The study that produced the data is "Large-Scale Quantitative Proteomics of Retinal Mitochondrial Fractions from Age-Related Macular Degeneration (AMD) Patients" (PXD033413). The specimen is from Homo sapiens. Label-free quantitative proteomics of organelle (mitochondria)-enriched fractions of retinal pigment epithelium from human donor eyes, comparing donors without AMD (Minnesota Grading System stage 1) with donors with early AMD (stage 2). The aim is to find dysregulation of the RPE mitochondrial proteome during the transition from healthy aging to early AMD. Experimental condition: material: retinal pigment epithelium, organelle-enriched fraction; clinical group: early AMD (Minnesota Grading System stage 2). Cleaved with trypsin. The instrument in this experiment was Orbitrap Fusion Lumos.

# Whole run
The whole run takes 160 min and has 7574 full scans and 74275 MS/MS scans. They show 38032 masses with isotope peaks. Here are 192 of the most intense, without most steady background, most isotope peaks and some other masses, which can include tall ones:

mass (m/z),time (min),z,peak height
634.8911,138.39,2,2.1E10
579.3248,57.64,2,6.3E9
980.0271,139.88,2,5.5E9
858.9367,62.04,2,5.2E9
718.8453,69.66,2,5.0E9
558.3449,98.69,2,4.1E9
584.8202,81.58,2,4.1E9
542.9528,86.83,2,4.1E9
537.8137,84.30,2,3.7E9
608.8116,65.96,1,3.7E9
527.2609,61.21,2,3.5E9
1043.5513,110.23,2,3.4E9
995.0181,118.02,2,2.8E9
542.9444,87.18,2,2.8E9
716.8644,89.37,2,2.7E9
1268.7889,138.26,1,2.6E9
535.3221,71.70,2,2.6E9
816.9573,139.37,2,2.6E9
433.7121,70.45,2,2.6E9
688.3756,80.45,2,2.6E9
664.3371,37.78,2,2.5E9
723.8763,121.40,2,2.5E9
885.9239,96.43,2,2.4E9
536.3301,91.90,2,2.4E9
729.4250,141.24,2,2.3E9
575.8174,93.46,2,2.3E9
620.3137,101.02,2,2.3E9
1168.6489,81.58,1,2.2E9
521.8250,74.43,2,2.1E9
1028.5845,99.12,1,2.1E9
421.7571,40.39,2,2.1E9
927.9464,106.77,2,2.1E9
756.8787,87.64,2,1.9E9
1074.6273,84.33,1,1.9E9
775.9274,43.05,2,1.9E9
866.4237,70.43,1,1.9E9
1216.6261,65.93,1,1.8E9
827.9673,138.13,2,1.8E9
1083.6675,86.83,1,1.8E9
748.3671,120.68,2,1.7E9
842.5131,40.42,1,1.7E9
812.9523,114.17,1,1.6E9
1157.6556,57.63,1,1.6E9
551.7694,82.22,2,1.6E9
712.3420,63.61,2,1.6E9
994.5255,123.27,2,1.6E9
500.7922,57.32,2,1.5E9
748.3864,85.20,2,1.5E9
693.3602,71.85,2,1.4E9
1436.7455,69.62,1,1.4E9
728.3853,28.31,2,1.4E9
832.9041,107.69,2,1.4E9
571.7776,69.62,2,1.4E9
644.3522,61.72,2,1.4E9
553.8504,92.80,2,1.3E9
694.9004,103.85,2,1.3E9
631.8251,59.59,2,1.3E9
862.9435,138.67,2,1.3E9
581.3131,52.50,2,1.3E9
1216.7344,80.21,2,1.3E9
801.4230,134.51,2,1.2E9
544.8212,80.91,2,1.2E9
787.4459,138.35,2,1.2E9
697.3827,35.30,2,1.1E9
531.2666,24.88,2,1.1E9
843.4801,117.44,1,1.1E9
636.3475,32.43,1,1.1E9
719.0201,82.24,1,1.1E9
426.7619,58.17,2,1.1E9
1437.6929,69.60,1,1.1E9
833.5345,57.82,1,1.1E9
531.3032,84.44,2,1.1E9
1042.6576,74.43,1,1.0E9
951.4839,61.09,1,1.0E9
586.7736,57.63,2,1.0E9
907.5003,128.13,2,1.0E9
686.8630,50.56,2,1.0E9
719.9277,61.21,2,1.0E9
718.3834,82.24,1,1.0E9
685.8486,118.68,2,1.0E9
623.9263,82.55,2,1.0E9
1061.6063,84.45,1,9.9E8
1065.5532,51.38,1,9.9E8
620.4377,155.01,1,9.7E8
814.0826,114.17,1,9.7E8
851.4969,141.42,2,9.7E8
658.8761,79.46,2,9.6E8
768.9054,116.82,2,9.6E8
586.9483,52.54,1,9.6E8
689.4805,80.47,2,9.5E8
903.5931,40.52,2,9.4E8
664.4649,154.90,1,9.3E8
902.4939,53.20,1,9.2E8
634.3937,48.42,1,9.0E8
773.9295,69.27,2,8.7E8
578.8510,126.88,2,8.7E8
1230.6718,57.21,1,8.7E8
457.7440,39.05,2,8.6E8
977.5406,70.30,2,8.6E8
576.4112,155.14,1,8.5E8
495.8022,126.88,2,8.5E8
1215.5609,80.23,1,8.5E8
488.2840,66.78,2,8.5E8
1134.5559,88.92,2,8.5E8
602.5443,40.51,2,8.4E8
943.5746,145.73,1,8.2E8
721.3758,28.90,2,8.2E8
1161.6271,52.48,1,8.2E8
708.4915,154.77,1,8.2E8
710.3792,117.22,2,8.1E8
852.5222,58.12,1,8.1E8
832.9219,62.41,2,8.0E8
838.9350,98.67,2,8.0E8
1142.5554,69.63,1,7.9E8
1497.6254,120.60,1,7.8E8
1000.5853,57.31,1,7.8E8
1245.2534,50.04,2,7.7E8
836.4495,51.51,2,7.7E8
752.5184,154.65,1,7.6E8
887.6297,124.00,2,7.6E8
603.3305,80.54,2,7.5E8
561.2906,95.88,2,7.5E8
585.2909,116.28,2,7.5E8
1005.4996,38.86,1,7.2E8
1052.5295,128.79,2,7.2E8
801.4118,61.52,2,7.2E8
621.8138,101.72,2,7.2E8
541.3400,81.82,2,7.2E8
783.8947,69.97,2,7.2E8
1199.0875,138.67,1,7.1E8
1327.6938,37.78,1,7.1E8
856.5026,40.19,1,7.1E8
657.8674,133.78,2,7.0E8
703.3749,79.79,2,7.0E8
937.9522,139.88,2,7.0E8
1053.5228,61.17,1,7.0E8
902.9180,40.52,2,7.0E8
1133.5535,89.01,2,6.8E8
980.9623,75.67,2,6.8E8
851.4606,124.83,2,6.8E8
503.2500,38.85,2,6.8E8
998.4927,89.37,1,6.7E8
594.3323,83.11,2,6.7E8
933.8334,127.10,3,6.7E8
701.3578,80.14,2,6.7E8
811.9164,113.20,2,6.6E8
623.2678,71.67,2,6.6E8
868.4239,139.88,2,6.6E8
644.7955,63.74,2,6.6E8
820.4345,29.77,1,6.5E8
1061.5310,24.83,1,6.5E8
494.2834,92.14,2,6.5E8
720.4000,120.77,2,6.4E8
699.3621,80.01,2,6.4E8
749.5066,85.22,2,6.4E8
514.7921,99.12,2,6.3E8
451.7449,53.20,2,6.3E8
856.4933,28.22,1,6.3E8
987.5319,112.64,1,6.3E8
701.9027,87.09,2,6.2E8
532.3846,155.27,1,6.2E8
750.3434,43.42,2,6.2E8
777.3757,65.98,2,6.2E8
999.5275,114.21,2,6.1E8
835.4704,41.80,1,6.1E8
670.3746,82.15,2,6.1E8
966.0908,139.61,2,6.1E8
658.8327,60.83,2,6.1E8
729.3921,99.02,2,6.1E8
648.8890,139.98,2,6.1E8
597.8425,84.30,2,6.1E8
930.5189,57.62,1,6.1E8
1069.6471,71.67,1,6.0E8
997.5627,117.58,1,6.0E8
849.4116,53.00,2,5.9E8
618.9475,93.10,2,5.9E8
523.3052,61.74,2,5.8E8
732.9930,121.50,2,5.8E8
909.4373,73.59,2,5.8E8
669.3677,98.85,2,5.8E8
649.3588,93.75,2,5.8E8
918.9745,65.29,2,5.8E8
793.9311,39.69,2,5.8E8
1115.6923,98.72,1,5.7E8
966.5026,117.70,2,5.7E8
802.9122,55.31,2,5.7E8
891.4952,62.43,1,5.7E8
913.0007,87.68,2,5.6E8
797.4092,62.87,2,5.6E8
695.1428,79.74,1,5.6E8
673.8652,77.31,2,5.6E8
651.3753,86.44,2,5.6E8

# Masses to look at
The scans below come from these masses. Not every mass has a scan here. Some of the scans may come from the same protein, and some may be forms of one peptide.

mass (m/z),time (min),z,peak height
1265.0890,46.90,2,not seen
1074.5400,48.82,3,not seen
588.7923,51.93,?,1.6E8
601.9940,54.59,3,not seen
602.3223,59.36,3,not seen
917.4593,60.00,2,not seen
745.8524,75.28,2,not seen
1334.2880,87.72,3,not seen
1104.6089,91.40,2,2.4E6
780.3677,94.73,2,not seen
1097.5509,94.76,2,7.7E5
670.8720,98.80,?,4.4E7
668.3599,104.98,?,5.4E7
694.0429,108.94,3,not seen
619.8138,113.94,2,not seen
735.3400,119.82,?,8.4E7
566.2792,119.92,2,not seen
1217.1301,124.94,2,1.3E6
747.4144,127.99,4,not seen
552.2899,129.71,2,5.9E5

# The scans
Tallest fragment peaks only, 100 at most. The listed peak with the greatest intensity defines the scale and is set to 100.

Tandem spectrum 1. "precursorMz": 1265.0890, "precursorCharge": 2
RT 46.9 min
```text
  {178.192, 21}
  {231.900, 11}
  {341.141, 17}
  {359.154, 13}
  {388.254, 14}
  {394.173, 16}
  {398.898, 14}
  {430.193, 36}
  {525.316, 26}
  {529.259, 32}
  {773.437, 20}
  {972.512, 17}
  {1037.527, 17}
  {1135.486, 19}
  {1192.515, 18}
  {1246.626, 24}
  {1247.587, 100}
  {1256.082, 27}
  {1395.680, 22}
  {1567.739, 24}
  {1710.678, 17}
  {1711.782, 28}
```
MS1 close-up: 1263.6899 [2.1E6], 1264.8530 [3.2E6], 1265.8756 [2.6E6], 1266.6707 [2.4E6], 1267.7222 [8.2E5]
Likeliest peptide: PSSSAVSTTGSGDTEQTYTFHGALK
Reliability: probable, 90%
Peak identities:
y4: 388.254
y5: 525.316
y7: 773.437
y9: 1037.527
y12: 1395.680
y14: 1567.739
y16: 1711.782
b4: 359.154
b5: 430.193
b6: 529.259
b23 2+: 1135.486
b4-H2O: 341.141
parent-H2O 2+: 1256.082

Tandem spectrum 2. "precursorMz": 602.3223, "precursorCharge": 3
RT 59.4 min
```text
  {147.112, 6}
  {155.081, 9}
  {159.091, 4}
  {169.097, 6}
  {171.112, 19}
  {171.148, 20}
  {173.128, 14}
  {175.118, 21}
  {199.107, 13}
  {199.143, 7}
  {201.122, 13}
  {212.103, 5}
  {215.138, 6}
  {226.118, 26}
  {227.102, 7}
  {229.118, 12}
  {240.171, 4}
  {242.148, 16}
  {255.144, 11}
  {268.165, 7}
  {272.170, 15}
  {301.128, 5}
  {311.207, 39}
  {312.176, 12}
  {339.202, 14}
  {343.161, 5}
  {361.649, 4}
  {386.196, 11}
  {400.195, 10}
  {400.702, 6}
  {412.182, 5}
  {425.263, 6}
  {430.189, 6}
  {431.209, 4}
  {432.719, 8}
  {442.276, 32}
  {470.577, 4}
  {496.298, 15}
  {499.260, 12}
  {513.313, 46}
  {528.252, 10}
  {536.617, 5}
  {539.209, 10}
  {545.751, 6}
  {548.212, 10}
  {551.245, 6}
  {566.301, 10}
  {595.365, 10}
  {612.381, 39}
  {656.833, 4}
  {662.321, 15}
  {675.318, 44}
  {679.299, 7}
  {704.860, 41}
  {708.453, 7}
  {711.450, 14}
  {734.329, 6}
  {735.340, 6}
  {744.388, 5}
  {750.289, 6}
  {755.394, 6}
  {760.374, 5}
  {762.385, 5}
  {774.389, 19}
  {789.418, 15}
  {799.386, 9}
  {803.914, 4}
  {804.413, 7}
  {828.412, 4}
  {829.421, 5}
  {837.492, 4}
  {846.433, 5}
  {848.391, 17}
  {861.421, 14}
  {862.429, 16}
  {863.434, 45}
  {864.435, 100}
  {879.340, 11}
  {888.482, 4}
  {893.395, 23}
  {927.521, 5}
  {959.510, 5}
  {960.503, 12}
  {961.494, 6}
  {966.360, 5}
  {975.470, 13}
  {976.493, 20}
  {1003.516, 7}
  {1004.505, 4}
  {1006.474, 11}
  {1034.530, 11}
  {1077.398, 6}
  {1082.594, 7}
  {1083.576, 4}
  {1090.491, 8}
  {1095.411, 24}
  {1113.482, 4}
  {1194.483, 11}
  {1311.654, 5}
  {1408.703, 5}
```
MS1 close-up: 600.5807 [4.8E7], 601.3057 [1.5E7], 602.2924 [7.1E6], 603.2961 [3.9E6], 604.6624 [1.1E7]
Likeliest peptide: VVPTPNN[Deamidated]GSTELVALHR
Reliability: favoured, 75%
Alternatives: VVPTPN[Deamidated]NGSTELVALHR - outside chance, 10%
Peak identities (best match):
y1: 175.118
y2: 312.176
y3: 425.263
y4: 496.298
y5: 595.365
y6: 708.453
y7: 837.492
y10: 1082.594
y12: 1311.654
y13: 1408.703
y13 2+: 704.860
y14 2+: 755.394
y15 2+: 803.914
b2: 199.143
b8-H2O: 762.385
a2: 171.148
y15 2+ M+1: 804.413

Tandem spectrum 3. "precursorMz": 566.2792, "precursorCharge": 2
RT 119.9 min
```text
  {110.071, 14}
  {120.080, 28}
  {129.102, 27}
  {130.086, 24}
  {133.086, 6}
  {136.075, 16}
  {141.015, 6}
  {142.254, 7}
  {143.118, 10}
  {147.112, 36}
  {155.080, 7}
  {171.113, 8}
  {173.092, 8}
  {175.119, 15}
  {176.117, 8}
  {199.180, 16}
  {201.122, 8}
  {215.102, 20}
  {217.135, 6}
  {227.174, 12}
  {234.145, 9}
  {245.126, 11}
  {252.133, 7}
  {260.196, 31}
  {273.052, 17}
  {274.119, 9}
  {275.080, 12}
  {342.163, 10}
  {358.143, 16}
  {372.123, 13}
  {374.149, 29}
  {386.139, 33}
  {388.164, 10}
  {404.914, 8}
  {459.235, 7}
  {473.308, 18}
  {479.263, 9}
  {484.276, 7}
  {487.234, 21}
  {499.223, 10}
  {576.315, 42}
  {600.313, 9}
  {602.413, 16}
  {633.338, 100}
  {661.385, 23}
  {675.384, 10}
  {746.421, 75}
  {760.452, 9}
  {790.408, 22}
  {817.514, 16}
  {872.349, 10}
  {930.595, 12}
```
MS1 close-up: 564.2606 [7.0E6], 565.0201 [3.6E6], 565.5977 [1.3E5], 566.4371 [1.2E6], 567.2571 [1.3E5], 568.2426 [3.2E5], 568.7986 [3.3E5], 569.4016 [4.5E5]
Likeliest peptide: C[Pyro-carbamidomethyl]EILC[Carbamidomethyl]NVIK
Reliability: favoured, 75%
Peak identities:
y1: 147.112
y2: 260.196
y4: 473.308
y5: 633.338
y6: 746.421
b2: 273.052
b3: 386.139
b4: 499.223
y1-H2O: 129.102
y1-NH3: 130.086
a3: 358.143
internal-IL-CO: 199.180
internal-IL: 227.174
internal-LC[Carbamidomethyl]: 274.119
internal-C[Carbamidomethyl]N: 275.080
internal-C[Carbamidomethyl]NV: 374.149
internal-LC[Carbamidomethyl]N: 388.164
internal-LC[Carbamidomethyl]NV: 487.234

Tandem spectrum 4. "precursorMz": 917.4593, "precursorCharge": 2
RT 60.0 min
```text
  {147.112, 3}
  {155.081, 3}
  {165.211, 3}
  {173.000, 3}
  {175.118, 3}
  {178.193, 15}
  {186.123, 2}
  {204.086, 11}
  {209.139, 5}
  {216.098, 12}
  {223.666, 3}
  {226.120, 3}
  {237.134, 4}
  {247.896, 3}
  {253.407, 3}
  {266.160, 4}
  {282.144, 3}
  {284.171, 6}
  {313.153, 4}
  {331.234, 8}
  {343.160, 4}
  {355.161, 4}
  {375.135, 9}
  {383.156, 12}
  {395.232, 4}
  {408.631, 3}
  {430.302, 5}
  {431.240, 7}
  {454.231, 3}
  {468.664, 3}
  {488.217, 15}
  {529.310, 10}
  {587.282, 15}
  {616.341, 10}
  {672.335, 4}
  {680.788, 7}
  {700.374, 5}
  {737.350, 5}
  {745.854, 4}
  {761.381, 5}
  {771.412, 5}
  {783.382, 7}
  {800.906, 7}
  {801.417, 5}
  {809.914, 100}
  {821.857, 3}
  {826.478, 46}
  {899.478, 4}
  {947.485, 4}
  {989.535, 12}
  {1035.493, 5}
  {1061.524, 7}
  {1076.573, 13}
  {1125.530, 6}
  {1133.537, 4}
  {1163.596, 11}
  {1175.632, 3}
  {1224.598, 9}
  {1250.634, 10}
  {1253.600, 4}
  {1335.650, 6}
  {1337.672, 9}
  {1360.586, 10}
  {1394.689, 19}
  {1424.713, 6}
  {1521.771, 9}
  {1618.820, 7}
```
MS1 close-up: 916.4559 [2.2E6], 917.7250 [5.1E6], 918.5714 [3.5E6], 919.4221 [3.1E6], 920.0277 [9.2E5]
Likeliest peptide: SQPPSIYNASATSVFHK
Reliability: secure, 99%
Peak identities:
y1: 147.112
y2: 284.171
y3: 431.240
y9: 947.485
y10: 1061.524
y11: 1224.598
y12: 1337.672
y13: 1424.713
y14: 1521.771
y14 2+: 761.381
y15: 1618.820
y15 2+: 809.914
b2: 216.098
b3: 313.153
y2-H2O: 266.160
y6-H2O: 700.374
y7-H2O: 771.412
y15-H2O 2+: 800.906
internal-PPS: 282.144
internal-PPSIYN: 672.335

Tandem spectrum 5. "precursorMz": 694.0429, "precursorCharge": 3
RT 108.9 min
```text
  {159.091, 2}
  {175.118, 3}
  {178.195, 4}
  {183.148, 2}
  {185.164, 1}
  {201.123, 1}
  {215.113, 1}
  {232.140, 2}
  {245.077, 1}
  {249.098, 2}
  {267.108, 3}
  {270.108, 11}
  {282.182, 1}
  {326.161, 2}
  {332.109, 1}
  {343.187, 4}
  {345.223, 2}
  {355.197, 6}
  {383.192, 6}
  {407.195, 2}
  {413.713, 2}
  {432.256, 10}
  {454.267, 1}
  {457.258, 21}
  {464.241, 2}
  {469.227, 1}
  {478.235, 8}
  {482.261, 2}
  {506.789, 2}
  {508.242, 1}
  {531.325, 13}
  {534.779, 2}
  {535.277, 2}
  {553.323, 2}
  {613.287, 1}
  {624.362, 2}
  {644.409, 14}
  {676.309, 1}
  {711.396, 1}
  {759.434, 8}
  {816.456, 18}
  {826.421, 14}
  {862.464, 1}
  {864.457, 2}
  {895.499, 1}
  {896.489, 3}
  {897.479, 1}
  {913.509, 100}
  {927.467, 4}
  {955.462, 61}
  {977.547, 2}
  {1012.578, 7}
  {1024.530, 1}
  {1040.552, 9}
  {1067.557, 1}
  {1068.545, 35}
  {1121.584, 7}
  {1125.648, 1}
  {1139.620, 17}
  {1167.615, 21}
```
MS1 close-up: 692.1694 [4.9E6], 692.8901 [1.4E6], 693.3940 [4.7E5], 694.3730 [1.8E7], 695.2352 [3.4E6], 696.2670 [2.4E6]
Likeliest peptide: WRPIASDEIVPGDIVSIGR
Reliability: secure, 99%
Peak identities:
y1: 175.118
y2: 232.140
y3: 345.223
y4: 432.256
y5: 531.325
y6: 644.409
y7: 759.434
y8: 816.456
y9: 913.509
y9 2+: 457.258
y10: 1012.578
y10 2+: 506.789
b2: 343.187
b4: 553.323
b5: 624.362
b6: 711.396
b7: 826.421
b7 2+: 413.713
b8: 955.462
b8 2+: 478.235
b9: 1068.545
b9 2+: 534.779
b10: 1167.615
y2-NH3: 215.113
y9-H2O: 895.499
y9-NH3: 896.489
b2-NH3: 326.161
b8-H2O 2+: 469.227
a8: 927.467
a9: 1040.552
a10: 1139.620
internal-SI: 201.123
internal-DE: 245.077
internal-PGD: 270.108
internal-PIA: 282.182
internal-SDE: 332.109
internal-PGDI: 383.192
internal-PGDIV: 482.261
imm. W: 159.091
b9 2+ M+1: 535.277

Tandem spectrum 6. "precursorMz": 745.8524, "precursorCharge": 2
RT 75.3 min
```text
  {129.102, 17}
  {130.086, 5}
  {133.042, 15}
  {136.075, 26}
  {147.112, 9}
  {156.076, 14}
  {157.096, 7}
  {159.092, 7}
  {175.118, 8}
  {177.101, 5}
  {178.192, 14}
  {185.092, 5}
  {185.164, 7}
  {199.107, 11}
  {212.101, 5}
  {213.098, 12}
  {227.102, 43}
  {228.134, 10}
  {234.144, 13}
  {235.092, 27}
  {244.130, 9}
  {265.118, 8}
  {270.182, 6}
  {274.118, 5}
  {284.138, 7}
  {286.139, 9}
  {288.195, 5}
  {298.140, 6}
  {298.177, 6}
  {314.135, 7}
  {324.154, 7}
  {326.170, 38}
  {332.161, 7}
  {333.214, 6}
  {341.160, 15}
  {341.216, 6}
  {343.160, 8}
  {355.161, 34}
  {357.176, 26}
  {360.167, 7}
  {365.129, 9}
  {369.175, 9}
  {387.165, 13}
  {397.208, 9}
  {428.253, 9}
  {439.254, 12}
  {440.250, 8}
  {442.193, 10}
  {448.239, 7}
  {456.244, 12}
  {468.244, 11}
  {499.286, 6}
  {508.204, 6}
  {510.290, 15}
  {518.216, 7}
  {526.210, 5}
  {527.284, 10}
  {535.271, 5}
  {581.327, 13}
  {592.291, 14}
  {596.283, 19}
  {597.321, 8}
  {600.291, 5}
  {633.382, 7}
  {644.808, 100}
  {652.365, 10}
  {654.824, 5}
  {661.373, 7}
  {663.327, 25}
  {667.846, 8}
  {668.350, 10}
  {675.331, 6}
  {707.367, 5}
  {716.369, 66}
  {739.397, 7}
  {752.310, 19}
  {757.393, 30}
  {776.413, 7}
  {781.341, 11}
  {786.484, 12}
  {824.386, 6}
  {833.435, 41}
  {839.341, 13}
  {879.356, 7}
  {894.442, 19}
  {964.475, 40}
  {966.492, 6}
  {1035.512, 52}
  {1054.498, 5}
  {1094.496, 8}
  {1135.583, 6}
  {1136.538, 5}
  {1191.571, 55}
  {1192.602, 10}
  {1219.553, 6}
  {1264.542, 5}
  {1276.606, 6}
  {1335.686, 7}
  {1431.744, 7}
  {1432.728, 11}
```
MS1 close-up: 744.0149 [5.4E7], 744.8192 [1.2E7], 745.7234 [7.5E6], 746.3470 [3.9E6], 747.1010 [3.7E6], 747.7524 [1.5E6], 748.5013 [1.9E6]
Likeliest peptide: AAPEVLASPEQYTD
Reliability: probable, 90%
Peak identities:
y2: 235.092
y4: 526.210
y6: 752.310
y7: 839.341
b4: 369.175
b5: 468.244
b6: 581.327
b7: 652.365
b8: 739.397
y4-H2O: 508.204
a5: 440.250
imm. Y: 136.075

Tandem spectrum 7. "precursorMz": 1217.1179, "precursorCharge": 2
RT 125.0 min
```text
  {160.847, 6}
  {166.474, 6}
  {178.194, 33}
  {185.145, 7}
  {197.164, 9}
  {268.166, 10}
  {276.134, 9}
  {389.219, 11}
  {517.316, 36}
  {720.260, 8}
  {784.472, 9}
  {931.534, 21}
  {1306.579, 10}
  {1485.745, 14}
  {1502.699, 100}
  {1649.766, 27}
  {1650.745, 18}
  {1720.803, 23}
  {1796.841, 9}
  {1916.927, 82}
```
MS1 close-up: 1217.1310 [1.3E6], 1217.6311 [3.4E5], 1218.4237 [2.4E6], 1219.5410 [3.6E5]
Likeliest peptide: KQFLPVAFPVGNAFSYYQSNR
Reliability: probable, 90%
Peak identities:
y11: 1306.579
y13: 1502.699
y14: 1649.766
y15: 1720.803
y17: 1916.927
b4: 517.316
b7: 784.472
b8: 931.534
internal-PVA: 268.166
internal-QF: 276.134
internal-QFL: 389.219

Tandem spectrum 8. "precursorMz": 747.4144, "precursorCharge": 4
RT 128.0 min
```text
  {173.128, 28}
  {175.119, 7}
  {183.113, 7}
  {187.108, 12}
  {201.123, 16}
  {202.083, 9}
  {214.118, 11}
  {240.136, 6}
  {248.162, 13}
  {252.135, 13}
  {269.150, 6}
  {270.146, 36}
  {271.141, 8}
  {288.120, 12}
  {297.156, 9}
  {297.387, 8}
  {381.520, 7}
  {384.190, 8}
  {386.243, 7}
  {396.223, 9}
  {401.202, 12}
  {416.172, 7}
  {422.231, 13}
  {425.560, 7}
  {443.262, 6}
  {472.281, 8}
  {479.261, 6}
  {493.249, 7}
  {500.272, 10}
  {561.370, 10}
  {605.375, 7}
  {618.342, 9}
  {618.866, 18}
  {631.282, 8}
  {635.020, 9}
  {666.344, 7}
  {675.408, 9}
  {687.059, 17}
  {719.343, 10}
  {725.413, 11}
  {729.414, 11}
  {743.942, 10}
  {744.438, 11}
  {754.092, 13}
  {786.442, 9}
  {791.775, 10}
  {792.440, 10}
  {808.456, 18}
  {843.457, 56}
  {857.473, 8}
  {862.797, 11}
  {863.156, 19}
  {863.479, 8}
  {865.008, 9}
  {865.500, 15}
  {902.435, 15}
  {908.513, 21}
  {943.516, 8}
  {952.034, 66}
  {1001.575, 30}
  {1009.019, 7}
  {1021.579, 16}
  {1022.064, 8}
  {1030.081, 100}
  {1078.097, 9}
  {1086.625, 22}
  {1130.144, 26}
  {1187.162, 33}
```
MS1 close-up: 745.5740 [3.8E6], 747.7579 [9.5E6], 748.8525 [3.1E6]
Likeliest peptide: LSSLGGVNSLGVSSLEHITHSLLGRPLSR
Reliability: secure, 99%
Peak identities:
y1: 175.119
y4: 472.281
y11 2+: 618.866
y12 2+: 675.408
y13 2+: 743.942
y14 2+: 808.456
y15 2+: 865.008
y16 2+: 908.513
y17 2+: 952.034
y17 3+: 635.020
y18 2+: 1001.575
y19 2+: 1030.081
y19 3+: 687.059
y20 2+: 1086.625
y21 2+: 1130.144
y22 2+: 1187.162
y22 3+: 791.775
y25 3+: 862.797
b2: 201.123
y17-NH3 2+: 943.516
y19-NH3 2+: 1021.579
y20-NH3 2+: 1078.097
b2-H2O: 183.113
b3-H2O: 270.146
a2: 173.128
internal-VS: 187.108
internal-NS: 202.083
internal-VN: 214.118
internal-GVN: 271.141
y13 2+ M+1: 744.438

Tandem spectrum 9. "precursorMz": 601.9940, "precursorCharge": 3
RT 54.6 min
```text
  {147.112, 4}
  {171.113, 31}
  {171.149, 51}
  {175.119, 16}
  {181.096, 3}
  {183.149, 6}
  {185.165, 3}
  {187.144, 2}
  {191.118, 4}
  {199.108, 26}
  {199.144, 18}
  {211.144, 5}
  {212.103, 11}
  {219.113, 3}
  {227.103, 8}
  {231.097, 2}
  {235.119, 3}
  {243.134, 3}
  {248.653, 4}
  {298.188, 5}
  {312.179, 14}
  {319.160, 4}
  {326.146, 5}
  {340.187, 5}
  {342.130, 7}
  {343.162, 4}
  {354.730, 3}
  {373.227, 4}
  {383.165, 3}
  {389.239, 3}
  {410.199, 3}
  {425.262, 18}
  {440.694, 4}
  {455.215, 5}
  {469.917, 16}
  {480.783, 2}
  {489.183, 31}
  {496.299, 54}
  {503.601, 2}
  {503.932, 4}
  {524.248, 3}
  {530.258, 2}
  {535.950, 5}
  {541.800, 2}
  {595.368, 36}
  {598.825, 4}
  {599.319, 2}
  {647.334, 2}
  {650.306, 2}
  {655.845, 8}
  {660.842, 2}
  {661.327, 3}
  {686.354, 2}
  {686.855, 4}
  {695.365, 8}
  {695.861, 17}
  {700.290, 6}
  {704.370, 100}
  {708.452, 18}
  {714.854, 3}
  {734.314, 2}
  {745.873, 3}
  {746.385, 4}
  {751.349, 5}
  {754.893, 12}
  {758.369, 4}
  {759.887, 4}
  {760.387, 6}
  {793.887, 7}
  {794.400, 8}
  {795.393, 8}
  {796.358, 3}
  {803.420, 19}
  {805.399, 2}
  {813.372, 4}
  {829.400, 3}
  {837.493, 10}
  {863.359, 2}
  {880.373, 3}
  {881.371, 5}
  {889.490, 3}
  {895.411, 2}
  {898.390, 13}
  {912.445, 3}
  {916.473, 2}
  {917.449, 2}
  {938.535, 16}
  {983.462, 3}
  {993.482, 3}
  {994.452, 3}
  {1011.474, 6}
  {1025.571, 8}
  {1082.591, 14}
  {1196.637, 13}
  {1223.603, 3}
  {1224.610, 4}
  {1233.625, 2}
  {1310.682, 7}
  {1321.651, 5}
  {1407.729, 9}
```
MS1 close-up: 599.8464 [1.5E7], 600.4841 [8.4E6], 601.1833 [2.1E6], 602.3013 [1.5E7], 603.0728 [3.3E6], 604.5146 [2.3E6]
Likeliest peptide: VVPTPNNGSTELVALHR
Reliability: secure, 99%
Peak identities:
y1: 175.119
y2: 312.179
y3: 425.262
y4: 496.299
y4 2+: 248.653
y5: 595.368
y5 2+: 298.188
y6: 708.452
y6 2+: 354.730
y7: 837.493
y8: 938.535
y9: 1025.571
y10: 1082.591
y10 2+: 541.800
y11: 1196.637
y11 2+: 598.825
y12: 1310.682
y12 2+: 655.845
y13: 1407.729
y13 2+: 704.370
y14 2+: 754.893
y14 3+: 503.601
y15 2+: 803.420
y15 3+: 535.950
b2: 199.144
y12-NH3 2+: 647.334
y13-H2O 2+: 695.365
y13-NH3 2+: 695.861
y14-NH3 2+: 746.385
a2: 171.149
internal-VA: 171.113
internal-PT-H2O: 181.096
internal-PT: 199.108
internal-PN: 212.103
internal-TE: 231.097
internal-EL: 243.134
internal-PNN: 326.146
internal-PNNG: 383.165
internal-PTPNN: 524.248
y14 3+ M+1: 503.932

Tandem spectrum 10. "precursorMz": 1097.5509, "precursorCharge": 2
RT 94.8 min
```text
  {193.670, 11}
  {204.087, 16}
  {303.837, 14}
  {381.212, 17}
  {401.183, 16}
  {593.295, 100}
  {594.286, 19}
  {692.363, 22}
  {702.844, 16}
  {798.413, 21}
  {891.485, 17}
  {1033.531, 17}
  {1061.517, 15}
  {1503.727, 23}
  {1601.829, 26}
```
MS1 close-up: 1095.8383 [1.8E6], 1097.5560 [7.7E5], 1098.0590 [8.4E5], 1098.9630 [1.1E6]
Likeliest peptide: YLLHFSHYVNEVVPDSFK
Reliability: uncertain, 60%
Peak identities:
y3: 381.212
y5: 593.295
y6: 692.363
b8: 1061.517
b13: 1601.829
y13-NH3: 1503.727
a8: 1033.531

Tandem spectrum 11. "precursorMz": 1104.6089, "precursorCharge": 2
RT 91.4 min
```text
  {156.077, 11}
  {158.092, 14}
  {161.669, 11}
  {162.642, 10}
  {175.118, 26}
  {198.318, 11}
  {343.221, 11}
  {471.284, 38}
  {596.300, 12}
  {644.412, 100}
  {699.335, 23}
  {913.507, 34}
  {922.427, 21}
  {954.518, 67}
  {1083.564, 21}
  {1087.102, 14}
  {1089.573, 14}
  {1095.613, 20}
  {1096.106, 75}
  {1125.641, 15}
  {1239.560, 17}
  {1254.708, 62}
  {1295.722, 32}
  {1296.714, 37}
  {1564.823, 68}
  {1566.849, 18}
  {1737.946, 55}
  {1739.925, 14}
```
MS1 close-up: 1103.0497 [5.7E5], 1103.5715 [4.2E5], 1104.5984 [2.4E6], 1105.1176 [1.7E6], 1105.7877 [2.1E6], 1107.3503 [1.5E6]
Compared with scan 5, the neutral mass is about 128.10 Da heavier. Shared peaks include scan 5's y1, y6 and y9. Shifted by that mass: that scan's b2 to 471.284 (b3 here), b7 to 954.518 (b8 here), b8 to 1083.564 (b9 here), b10 to 1295.722 (b11 here).
Likeliest peptide: KWRPIASDEIVPGDIVSIGR
Reliability: probable, 90%
Peak identities:
y1: 175.118
y6: 644.412
y9: 913.507
y12: 1254.708
y17: 1737.946
b3: 471.284
b8: 954.518
b9: 1083.564
b11: 1295.722
b14: 1564.823
y1-NH3: 158.092
parent-H2O 2+: 1095.613
parent-NH3 2+: 1096.106

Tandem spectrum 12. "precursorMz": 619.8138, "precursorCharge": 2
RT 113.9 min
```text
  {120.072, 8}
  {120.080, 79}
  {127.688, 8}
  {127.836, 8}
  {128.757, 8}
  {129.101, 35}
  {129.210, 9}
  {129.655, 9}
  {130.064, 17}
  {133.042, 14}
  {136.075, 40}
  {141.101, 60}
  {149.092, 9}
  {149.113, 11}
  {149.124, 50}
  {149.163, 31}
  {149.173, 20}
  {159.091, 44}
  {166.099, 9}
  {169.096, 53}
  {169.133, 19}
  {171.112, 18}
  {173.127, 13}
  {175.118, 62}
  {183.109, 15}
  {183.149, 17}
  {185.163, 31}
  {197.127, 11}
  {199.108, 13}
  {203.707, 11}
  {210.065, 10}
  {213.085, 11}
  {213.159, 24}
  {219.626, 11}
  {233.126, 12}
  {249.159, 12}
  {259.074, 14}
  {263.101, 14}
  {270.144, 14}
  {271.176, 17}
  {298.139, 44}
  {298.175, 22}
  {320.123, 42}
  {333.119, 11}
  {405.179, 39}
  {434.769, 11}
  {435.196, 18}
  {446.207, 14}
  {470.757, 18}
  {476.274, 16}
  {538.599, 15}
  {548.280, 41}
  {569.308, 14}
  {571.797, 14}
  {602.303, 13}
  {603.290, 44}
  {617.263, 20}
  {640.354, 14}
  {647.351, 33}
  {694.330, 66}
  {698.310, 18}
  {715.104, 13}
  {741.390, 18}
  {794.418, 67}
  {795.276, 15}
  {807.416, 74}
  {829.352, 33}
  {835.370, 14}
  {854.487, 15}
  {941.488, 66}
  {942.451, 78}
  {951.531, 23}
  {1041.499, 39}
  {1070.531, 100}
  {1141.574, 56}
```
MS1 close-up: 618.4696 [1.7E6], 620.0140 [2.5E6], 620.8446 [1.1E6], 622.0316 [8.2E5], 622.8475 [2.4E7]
Likeliest peptide: PAEFFVLMER
Reliability: secure, 99%
Peak identities:
y1: 175.118
y3: 435.196
y4: 548.280
y5: 647.351
y6: 794.418
y7: 941.488
y8: 1070.531
y9: 1141.574
b2: 169.096
b3: 298.139
a2: 141.101
a3: 270.144
imm. F: 120.080

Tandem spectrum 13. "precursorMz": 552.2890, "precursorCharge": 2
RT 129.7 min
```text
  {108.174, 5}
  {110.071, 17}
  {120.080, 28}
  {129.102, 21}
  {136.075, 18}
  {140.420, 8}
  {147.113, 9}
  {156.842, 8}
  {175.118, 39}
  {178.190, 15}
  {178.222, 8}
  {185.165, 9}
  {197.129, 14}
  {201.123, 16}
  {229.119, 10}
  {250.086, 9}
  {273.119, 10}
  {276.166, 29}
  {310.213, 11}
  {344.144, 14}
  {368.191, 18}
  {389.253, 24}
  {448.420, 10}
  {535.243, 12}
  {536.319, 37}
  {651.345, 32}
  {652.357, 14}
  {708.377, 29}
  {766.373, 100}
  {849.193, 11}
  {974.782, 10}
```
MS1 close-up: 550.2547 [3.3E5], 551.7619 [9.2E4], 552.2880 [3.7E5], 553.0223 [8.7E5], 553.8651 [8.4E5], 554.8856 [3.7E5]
Likeliest peptide: [Gln->pyro-Glu]-QIIDDFITR
Reliability: secure, 99%
Peak identities:
y1: 175.118
y2: 276.166
y3: 389.253
y4: 536.319
y5: 651.345
y6: 766.373
a2: 197.129
a3: 310.213
internal-ID-CO: 201.123
internal-ID: 229.119
internal-IDD: 344.144
imm. F: 120.080

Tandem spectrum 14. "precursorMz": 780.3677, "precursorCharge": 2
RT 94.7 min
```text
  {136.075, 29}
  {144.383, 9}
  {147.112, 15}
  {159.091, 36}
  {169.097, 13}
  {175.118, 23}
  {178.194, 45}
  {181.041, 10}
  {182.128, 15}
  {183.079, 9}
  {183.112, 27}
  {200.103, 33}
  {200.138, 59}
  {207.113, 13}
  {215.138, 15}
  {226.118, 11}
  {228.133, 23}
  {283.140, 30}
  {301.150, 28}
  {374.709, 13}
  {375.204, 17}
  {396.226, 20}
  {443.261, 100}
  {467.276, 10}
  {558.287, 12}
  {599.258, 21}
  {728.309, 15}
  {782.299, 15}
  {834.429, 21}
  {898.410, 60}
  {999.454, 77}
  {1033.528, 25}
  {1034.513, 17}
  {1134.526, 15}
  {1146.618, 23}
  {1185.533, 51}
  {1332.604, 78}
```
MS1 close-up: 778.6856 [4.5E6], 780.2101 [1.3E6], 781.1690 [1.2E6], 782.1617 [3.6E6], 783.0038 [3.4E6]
Likeliest peptide: QVFWTGLEYTC[Carbamidomethyl]R
Reliability: secure, 99%
Peak identities:
y1: 175.118
y4: 599.258
y5: 728.309
y7: 898.410
y8: 999.454
y9: 1185.533
y10: 1332.604
b2: 228.133
b3: 375.204
a2: 200.138
imm. Y: 136.075
imm. W: 159.091

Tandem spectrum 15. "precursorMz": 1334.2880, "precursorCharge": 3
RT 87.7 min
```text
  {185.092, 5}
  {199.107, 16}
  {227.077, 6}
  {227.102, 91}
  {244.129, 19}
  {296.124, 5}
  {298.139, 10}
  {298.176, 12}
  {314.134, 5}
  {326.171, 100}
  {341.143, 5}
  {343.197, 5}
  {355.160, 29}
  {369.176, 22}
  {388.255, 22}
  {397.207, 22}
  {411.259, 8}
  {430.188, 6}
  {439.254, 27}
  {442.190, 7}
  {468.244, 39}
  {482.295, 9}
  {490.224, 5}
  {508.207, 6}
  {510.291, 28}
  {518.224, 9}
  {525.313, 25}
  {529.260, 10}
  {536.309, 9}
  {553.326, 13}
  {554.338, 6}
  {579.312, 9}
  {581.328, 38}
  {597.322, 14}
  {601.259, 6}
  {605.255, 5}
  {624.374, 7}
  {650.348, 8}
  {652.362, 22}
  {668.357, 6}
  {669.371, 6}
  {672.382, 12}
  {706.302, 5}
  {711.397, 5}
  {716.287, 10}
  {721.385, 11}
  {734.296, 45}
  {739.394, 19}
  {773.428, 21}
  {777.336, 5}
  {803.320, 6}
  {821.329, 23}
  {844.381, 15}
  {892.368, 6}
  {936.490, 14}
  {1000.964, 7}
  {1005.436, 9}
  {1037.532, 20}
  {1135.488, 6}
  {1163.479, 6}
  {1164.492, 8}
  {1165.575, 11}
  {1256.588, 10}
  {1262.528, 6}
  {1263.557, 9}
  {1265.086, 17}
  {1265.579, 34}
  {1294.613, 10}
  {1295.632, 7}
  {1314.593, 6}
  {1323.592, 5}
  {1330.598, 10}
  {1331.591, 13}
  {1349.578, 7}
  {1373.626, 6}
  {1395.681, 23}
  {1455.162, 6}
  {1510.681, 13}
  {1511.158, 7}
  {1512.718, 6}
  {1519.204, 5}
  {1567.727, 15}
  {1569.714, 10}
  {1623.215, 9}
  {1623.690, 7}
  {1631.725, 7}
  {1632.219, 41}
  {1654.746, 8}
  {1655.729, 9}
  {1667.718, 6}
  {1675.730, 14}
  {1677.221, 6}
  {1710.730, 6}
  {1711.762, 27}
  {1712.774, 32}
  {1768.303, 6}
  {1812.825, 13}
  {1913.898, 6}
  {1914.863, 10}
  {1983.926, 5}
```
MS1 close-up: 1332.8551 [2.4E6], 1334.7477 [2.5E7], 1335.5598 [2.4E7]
Compared with scan 1, the neutral mass is about 1471.68 Da heavier. The peaks in common include that scan's y4, y5, y7, y9, y12, y14 and y16.
Likeliest peptide: AAPEVLASPEQYTDPSSSAVSTTGSGDTEQTYTFHGALK
Reliability: secure, 99%
Peak identities:
y4: 388.255
y5: 525.313
y6: 672.382
y7: 773.428
y8: 936.490
y9: 1037.532
y12: 1395.681
y14: 1567.727
y15: 1654.746
y16: 1711.762
y17: 1812.825
y18: 1913.898
y19 2+: 1000.964
y25 2+: 1265.086
y31 2+: 1631.725
b4: 369.176
b5: 468.244
b6: 581.328
b7: 652.362
b8: 739.394
b15: 1569.714
y25-NH3 2+: 1256.588
y31-NH3 2+: 1623.215
b8-H2O: 721.385
b20-NH3: 1983.926
a7: 624.374
a8: 711.397
internal-SPE-H2O: 296.124
internal-APE: 298.139
internal-SPE: 314.134
internal-PEV: 326.171
internal-PEQ: 355.160
internal-APEV: 397.207
internal-PSSSA: 430.188
internal-PEVL: 439.254
internal-SPEQ: 442.190
internal-PEVLA: 510.291
internal-PEQY: 518.224
internal-PSSSAV: 529.260
internal-PEVLAS: 597.322
internal-PEQYTD: 734.296
y25 2+ M+1: 1265.579
y16 M+1: 1712.774

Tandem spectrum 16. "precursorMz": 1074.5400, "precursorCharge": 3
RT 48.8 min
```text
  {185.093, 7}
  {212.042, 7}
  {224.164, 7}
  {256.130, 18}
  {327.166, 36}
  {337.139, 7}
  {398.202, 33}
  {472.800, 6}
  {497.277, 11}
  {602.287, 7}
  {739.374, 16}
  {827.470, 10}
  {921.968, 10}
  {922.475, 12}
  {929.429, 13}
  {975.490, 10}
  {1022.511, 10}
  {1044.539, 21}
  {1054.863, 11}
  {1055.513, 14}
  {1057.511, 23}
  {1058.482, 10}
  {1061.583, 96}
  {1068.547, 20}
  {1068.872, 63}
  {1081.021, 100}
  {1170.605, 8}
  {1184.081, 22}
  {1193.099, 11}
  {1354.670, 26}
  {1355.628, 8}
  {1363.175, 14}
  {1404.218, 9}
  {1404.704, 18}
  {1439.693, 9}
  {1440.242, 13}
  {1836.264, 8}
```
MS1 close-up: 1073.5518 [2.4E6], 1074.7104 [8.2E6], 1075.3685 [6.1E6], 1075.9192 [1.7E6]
Likeliest peptide: [Acetyl]-AAAAAVGNAVPC[Carbamidomethyl]GARPC[Carbamidomethyl]GVRPDGQPKPGPQPR
Reliability: probable, 90%
Peak identities:
y10: 1061.583
y17 2+: 921.968
b2: 185.093
b3: 256.130
b4: 327.166
b5: 398.202
b6: 497.277
b9: 739.374
b22 2+: 1081.021
b28 2+: 1363.175
y22-NH3 2+: 1184.081
y27-NH3 2+: 1404.218
b28-NH3 2+: 1354.670
parent-H2O 3+: 1068.547
parent-NH3 3+: 1068.872
y17 2+ M+1: 922.475

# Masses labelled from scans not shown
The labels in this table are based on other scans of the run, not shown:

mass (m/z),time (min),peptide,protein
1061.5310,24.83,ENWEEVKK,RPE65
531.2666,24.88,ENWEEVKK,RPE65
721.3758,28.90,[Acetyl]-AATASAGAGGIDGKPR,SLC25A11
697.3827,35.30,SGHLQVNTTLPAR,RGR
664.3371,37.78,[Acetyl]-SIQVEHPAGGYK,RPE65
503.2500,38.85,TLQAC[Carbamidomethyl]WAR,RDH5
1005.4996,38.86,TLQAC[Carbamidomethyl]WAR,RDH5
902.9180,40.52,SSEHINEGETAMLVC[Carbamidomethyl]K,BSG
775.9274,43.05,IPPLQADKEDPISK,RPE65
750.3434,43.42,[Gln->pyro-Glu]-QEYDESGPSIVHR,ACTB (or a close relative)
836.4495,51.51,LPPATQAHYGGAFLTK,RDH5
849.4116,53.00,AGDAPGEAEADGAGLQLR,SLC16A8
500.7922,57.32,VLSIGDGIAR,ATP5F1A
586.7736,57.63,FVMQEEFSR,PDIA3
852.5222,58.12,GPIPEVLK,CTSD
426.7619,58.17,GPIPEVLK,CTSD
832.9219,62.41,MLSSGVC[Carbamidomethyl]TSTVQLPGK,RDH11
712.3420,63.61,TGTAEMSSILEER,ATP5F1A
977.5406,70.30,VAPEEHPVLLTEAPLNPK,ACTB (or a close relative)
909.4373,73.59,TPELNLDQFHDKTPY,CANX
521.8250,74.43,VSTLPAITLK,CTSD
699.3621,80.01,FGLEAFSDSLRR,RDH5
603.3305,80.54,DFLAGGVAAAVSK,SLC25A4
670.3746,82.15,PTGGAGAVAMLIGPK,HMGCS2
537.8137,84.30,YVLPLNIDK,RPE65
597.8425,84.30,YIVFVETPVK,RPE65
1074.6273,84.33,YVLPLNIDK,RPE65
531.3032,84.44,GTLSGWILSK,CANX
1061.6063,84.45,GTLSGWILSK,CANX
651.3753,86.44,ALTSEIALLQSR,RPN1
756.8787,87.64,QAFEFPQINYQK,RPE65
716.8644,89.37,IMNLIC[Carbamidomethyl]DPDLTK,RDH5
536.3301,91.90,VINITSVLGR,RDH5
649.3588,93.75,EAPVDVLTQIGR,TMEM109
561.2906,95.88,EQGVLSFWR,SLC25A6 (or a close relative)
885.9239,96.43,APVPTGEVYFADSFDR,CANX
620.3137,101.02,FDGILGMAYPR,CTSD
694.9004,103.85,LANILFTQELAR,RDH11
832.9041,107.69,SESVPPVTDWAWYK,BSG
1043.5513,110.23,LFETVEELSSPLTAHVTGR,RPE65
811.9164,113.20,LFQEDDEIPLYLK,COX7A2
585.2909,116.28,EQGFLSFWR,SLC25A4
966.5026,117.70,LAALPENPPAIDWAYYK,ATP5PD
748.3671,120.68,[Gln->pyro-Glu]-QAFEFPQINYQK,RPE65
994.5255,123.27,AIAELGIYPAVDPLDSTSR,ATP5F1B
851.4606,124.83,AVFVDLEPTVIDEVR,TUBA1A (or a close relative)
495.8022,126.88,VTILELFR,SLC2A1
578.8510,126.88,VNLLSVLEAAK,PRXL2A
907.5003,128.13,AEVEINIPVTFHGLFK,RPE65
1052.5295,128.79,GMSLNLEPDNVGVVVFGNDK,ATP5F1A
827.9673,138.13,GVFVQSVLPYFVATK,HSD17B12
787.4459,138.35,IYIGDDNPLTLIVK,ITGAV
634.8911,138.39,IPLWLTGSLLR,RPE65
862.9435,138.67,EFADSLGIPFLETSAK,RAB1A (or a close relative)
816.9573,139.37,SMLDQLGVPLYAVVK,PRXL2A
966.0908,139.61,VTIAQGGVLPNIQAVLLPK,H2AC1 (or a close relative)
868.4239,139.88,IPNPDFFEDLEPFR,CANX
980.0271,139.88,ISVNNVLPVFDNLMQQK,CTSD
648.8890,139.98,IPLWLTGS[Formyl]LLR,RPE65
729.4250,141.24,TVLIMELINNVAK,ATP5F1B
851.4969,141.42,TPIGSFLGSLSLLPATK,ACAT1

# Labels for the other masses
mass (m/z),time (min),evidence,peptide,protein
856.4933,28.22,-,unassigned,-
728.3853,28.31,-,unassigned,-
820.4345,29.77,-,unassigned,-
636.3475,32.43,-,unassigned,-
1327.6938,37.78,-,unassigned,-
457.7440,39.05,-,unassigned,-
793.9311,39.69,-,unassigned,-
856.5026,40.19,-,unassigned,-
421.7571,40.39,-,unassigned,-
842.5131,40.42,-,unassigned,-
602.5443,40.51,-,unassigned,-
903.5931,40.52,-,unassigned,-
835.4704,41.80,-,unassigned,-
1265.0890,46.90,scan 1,PSSSAVSTTGSGDTEQTYTFHGALK,TMEM72
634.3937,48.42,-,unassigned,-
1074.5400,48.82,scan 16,[Acetyl]-AAAAAVGNAVPC[Carbamidomethyl]GARPC[Carbamidomethyl]GVRPDGQPKPGPQPR,ATP13A1
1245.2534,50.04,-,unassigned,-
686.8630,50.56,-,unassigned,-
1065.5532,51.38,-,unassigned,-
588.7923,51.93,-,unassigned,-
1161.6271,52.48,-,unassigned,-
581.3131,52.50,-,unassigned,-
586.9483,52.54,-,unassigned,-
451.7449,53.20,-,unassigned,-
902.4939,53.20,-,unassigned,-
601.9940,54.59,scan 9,VVPTPNNGSTELVALHR,ATP13A1
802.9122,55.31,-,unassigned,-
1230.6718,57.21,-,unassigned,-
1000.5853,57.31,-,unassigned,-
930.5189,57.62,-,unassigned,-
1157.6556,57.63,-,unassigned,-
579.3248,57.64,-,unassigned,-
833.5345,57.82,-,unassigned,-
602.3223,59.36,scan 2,VVPTPNN[Deamidated]GSTELVALHR (site uncertain),ATP13A1
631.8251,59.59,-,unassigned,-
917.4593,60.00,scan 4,SQPPSIYNASATSVFHK,PEX1
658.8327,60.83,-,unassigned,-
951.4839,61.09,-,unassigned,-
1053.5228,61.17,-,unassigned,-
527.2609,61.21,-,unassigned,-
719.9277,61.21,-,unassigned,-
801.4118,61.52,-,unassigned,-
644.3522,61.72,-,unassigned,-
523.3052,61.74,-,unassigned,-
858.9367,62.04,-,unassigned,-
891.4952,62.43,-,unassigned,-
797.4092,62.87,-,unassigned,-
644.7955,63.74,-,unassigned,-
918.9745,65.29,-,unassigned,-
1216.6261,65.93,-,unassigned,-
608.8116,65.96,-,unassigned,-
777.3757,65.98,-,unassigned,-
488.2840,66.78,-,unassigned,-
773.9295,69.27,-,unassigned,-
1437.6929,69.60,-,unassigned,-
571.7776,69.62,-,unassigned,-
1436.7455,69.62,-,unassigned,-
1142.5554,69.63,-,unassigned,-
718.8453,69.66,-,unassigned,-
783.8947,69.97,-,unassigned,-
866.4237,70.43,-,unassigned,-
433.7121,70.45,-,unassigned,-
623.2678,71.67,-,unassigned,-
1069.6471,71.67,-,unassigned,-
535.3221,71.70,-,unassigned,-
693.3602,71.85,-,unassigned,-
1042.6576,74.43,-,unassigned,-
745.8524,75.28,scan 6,AAPEVLASPEQYTD,TMEM72
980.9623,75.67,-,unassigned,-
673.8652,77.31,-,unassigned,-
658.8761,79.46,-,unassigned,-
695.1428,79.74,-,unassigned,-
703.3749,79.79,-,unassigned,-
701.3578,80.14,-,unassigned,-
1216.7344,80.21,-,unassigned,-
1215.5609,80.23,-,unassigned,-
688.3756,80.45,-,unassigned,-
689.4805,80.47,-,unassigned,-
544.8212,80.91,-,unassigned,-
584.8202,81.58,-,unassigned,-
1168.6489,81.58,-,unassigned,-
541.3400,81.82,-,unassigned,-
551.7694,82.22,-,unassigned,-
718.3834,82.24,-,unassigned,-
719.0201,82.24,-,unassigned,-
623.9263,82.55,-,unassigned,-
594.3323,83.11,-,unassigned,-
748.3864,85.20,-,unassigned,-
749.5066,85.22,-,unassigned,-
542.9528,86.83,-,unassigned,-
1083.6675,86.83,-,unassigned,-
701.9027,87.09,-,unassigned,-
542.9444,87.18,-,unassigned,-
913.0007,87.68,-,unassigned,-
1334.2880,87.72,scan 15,AAPEVLASPEQYTDPSSSAVSTTGSGDTEQTYTFHGALK,TMEM72
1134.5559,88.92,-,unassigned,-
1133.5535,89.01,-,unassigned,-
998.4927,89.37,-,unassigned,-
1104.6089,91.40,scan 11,KWRPIASDEIVPGDIVSIGR,ATP13A1
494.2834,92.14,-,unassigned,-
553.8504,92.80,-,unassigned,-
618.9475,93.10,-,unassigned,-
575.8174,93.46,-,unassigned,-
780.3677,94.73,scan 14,QVFWTGLEYTC[Carbamidomethyl]R,TMEM72
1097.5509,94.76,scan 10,YLLHFSHYVNEVVPDSFK (uncertain),"DNAJC16, if the peptide is right"
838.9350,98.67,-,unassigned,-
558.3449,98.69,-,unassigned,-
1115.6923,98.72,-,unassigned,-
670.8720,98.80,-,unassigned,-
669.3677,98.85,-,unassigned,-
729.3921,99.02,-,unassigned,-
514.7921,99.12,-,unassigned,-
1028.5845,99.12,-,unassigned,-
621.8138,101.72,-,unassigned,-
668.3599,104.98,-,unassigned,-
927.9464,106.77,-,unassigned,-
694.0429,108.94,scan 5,WRPIASDEIVPGDIVSIGR,ATP13A1
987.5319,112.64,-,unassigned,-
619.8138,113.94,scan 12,PAEFFVLMER,MRPS26
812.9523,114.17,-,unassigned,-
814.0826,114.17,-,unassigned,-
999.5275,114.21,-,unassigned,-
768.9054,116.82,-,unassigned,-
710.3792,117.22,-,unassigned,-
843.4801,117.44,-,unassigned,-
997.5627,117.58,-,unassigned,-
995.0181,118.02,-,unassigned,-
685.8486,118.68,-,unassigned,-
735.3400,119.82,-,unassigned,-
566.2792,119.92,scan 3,C[Pyro-carbamidomethyl]EILC[Carbamidomethyl]NVIK (uncertain),"PEX1, if the peptide is right"
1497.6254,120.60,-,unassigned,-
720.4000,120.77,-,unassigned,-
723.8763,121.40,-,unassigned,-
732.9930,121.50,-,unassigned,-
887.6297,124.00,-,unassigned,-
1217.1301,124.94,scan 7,KQFLPVAFPVGNAFSYYQSNR,ATP13A1
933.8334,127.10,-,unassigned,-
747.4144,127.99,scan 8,LSSLGGVNSLGVSSLEHITHSLLGRPLSR,PEX1
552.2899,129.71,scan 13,[Gln->pyro-Glu]-QIIDDFITR,DNAJC16
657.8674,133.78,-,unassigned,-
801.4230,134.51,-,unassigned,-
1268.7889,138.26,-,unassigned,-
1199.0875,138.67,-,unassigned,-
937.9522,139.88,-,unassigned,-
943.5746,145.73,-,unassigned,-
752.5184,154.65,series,"likely an ethoxylated polymer, in a series 44.026 Da apart in neutral mass",-
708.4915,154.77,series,"likely an ethoxylated polymer, in a series 44.026 Da apart in neutral mass",-
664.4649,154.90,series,"likely an ethoxylated polymer, in a series 44.026 Da apart in neutral mass",-
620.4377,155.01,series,"likely an ethoxylated polymer, in a series 44.026 Da apart in neutral mass",-
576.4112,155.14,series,"likely an ethoxylated polymer, in a series 44.026 Da apart in neutral mass",-
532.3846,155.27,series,"likely an ethoxylated polymer, in a series 44.026 Da apart in neutral mass",-

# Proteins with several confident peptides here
- Scans 1, 6, 14 and 15: 4 peptides of Transmembrane protein 72 (TMEM72, A0PK05). These scans cover residues 4-15 and 138-176 of its 275 residues.
- Scans 2, 5, 7, 9, 11 and 16: 5 peptides of Endoplasmic reticulum transmembrane helix translocase (ATP13A1, Q9HD20). These scans cover residues 2-33, 144-160, 187-207 and 308-327 of its 1204 residues.
- Scans 4 and 8: 2 peptides of Peroxisomal ATPase PEX1 (PEX1, O43933). These scans cover residues 292-308 and 553-581 of its 1283 residues. Scan 3 may belong here too.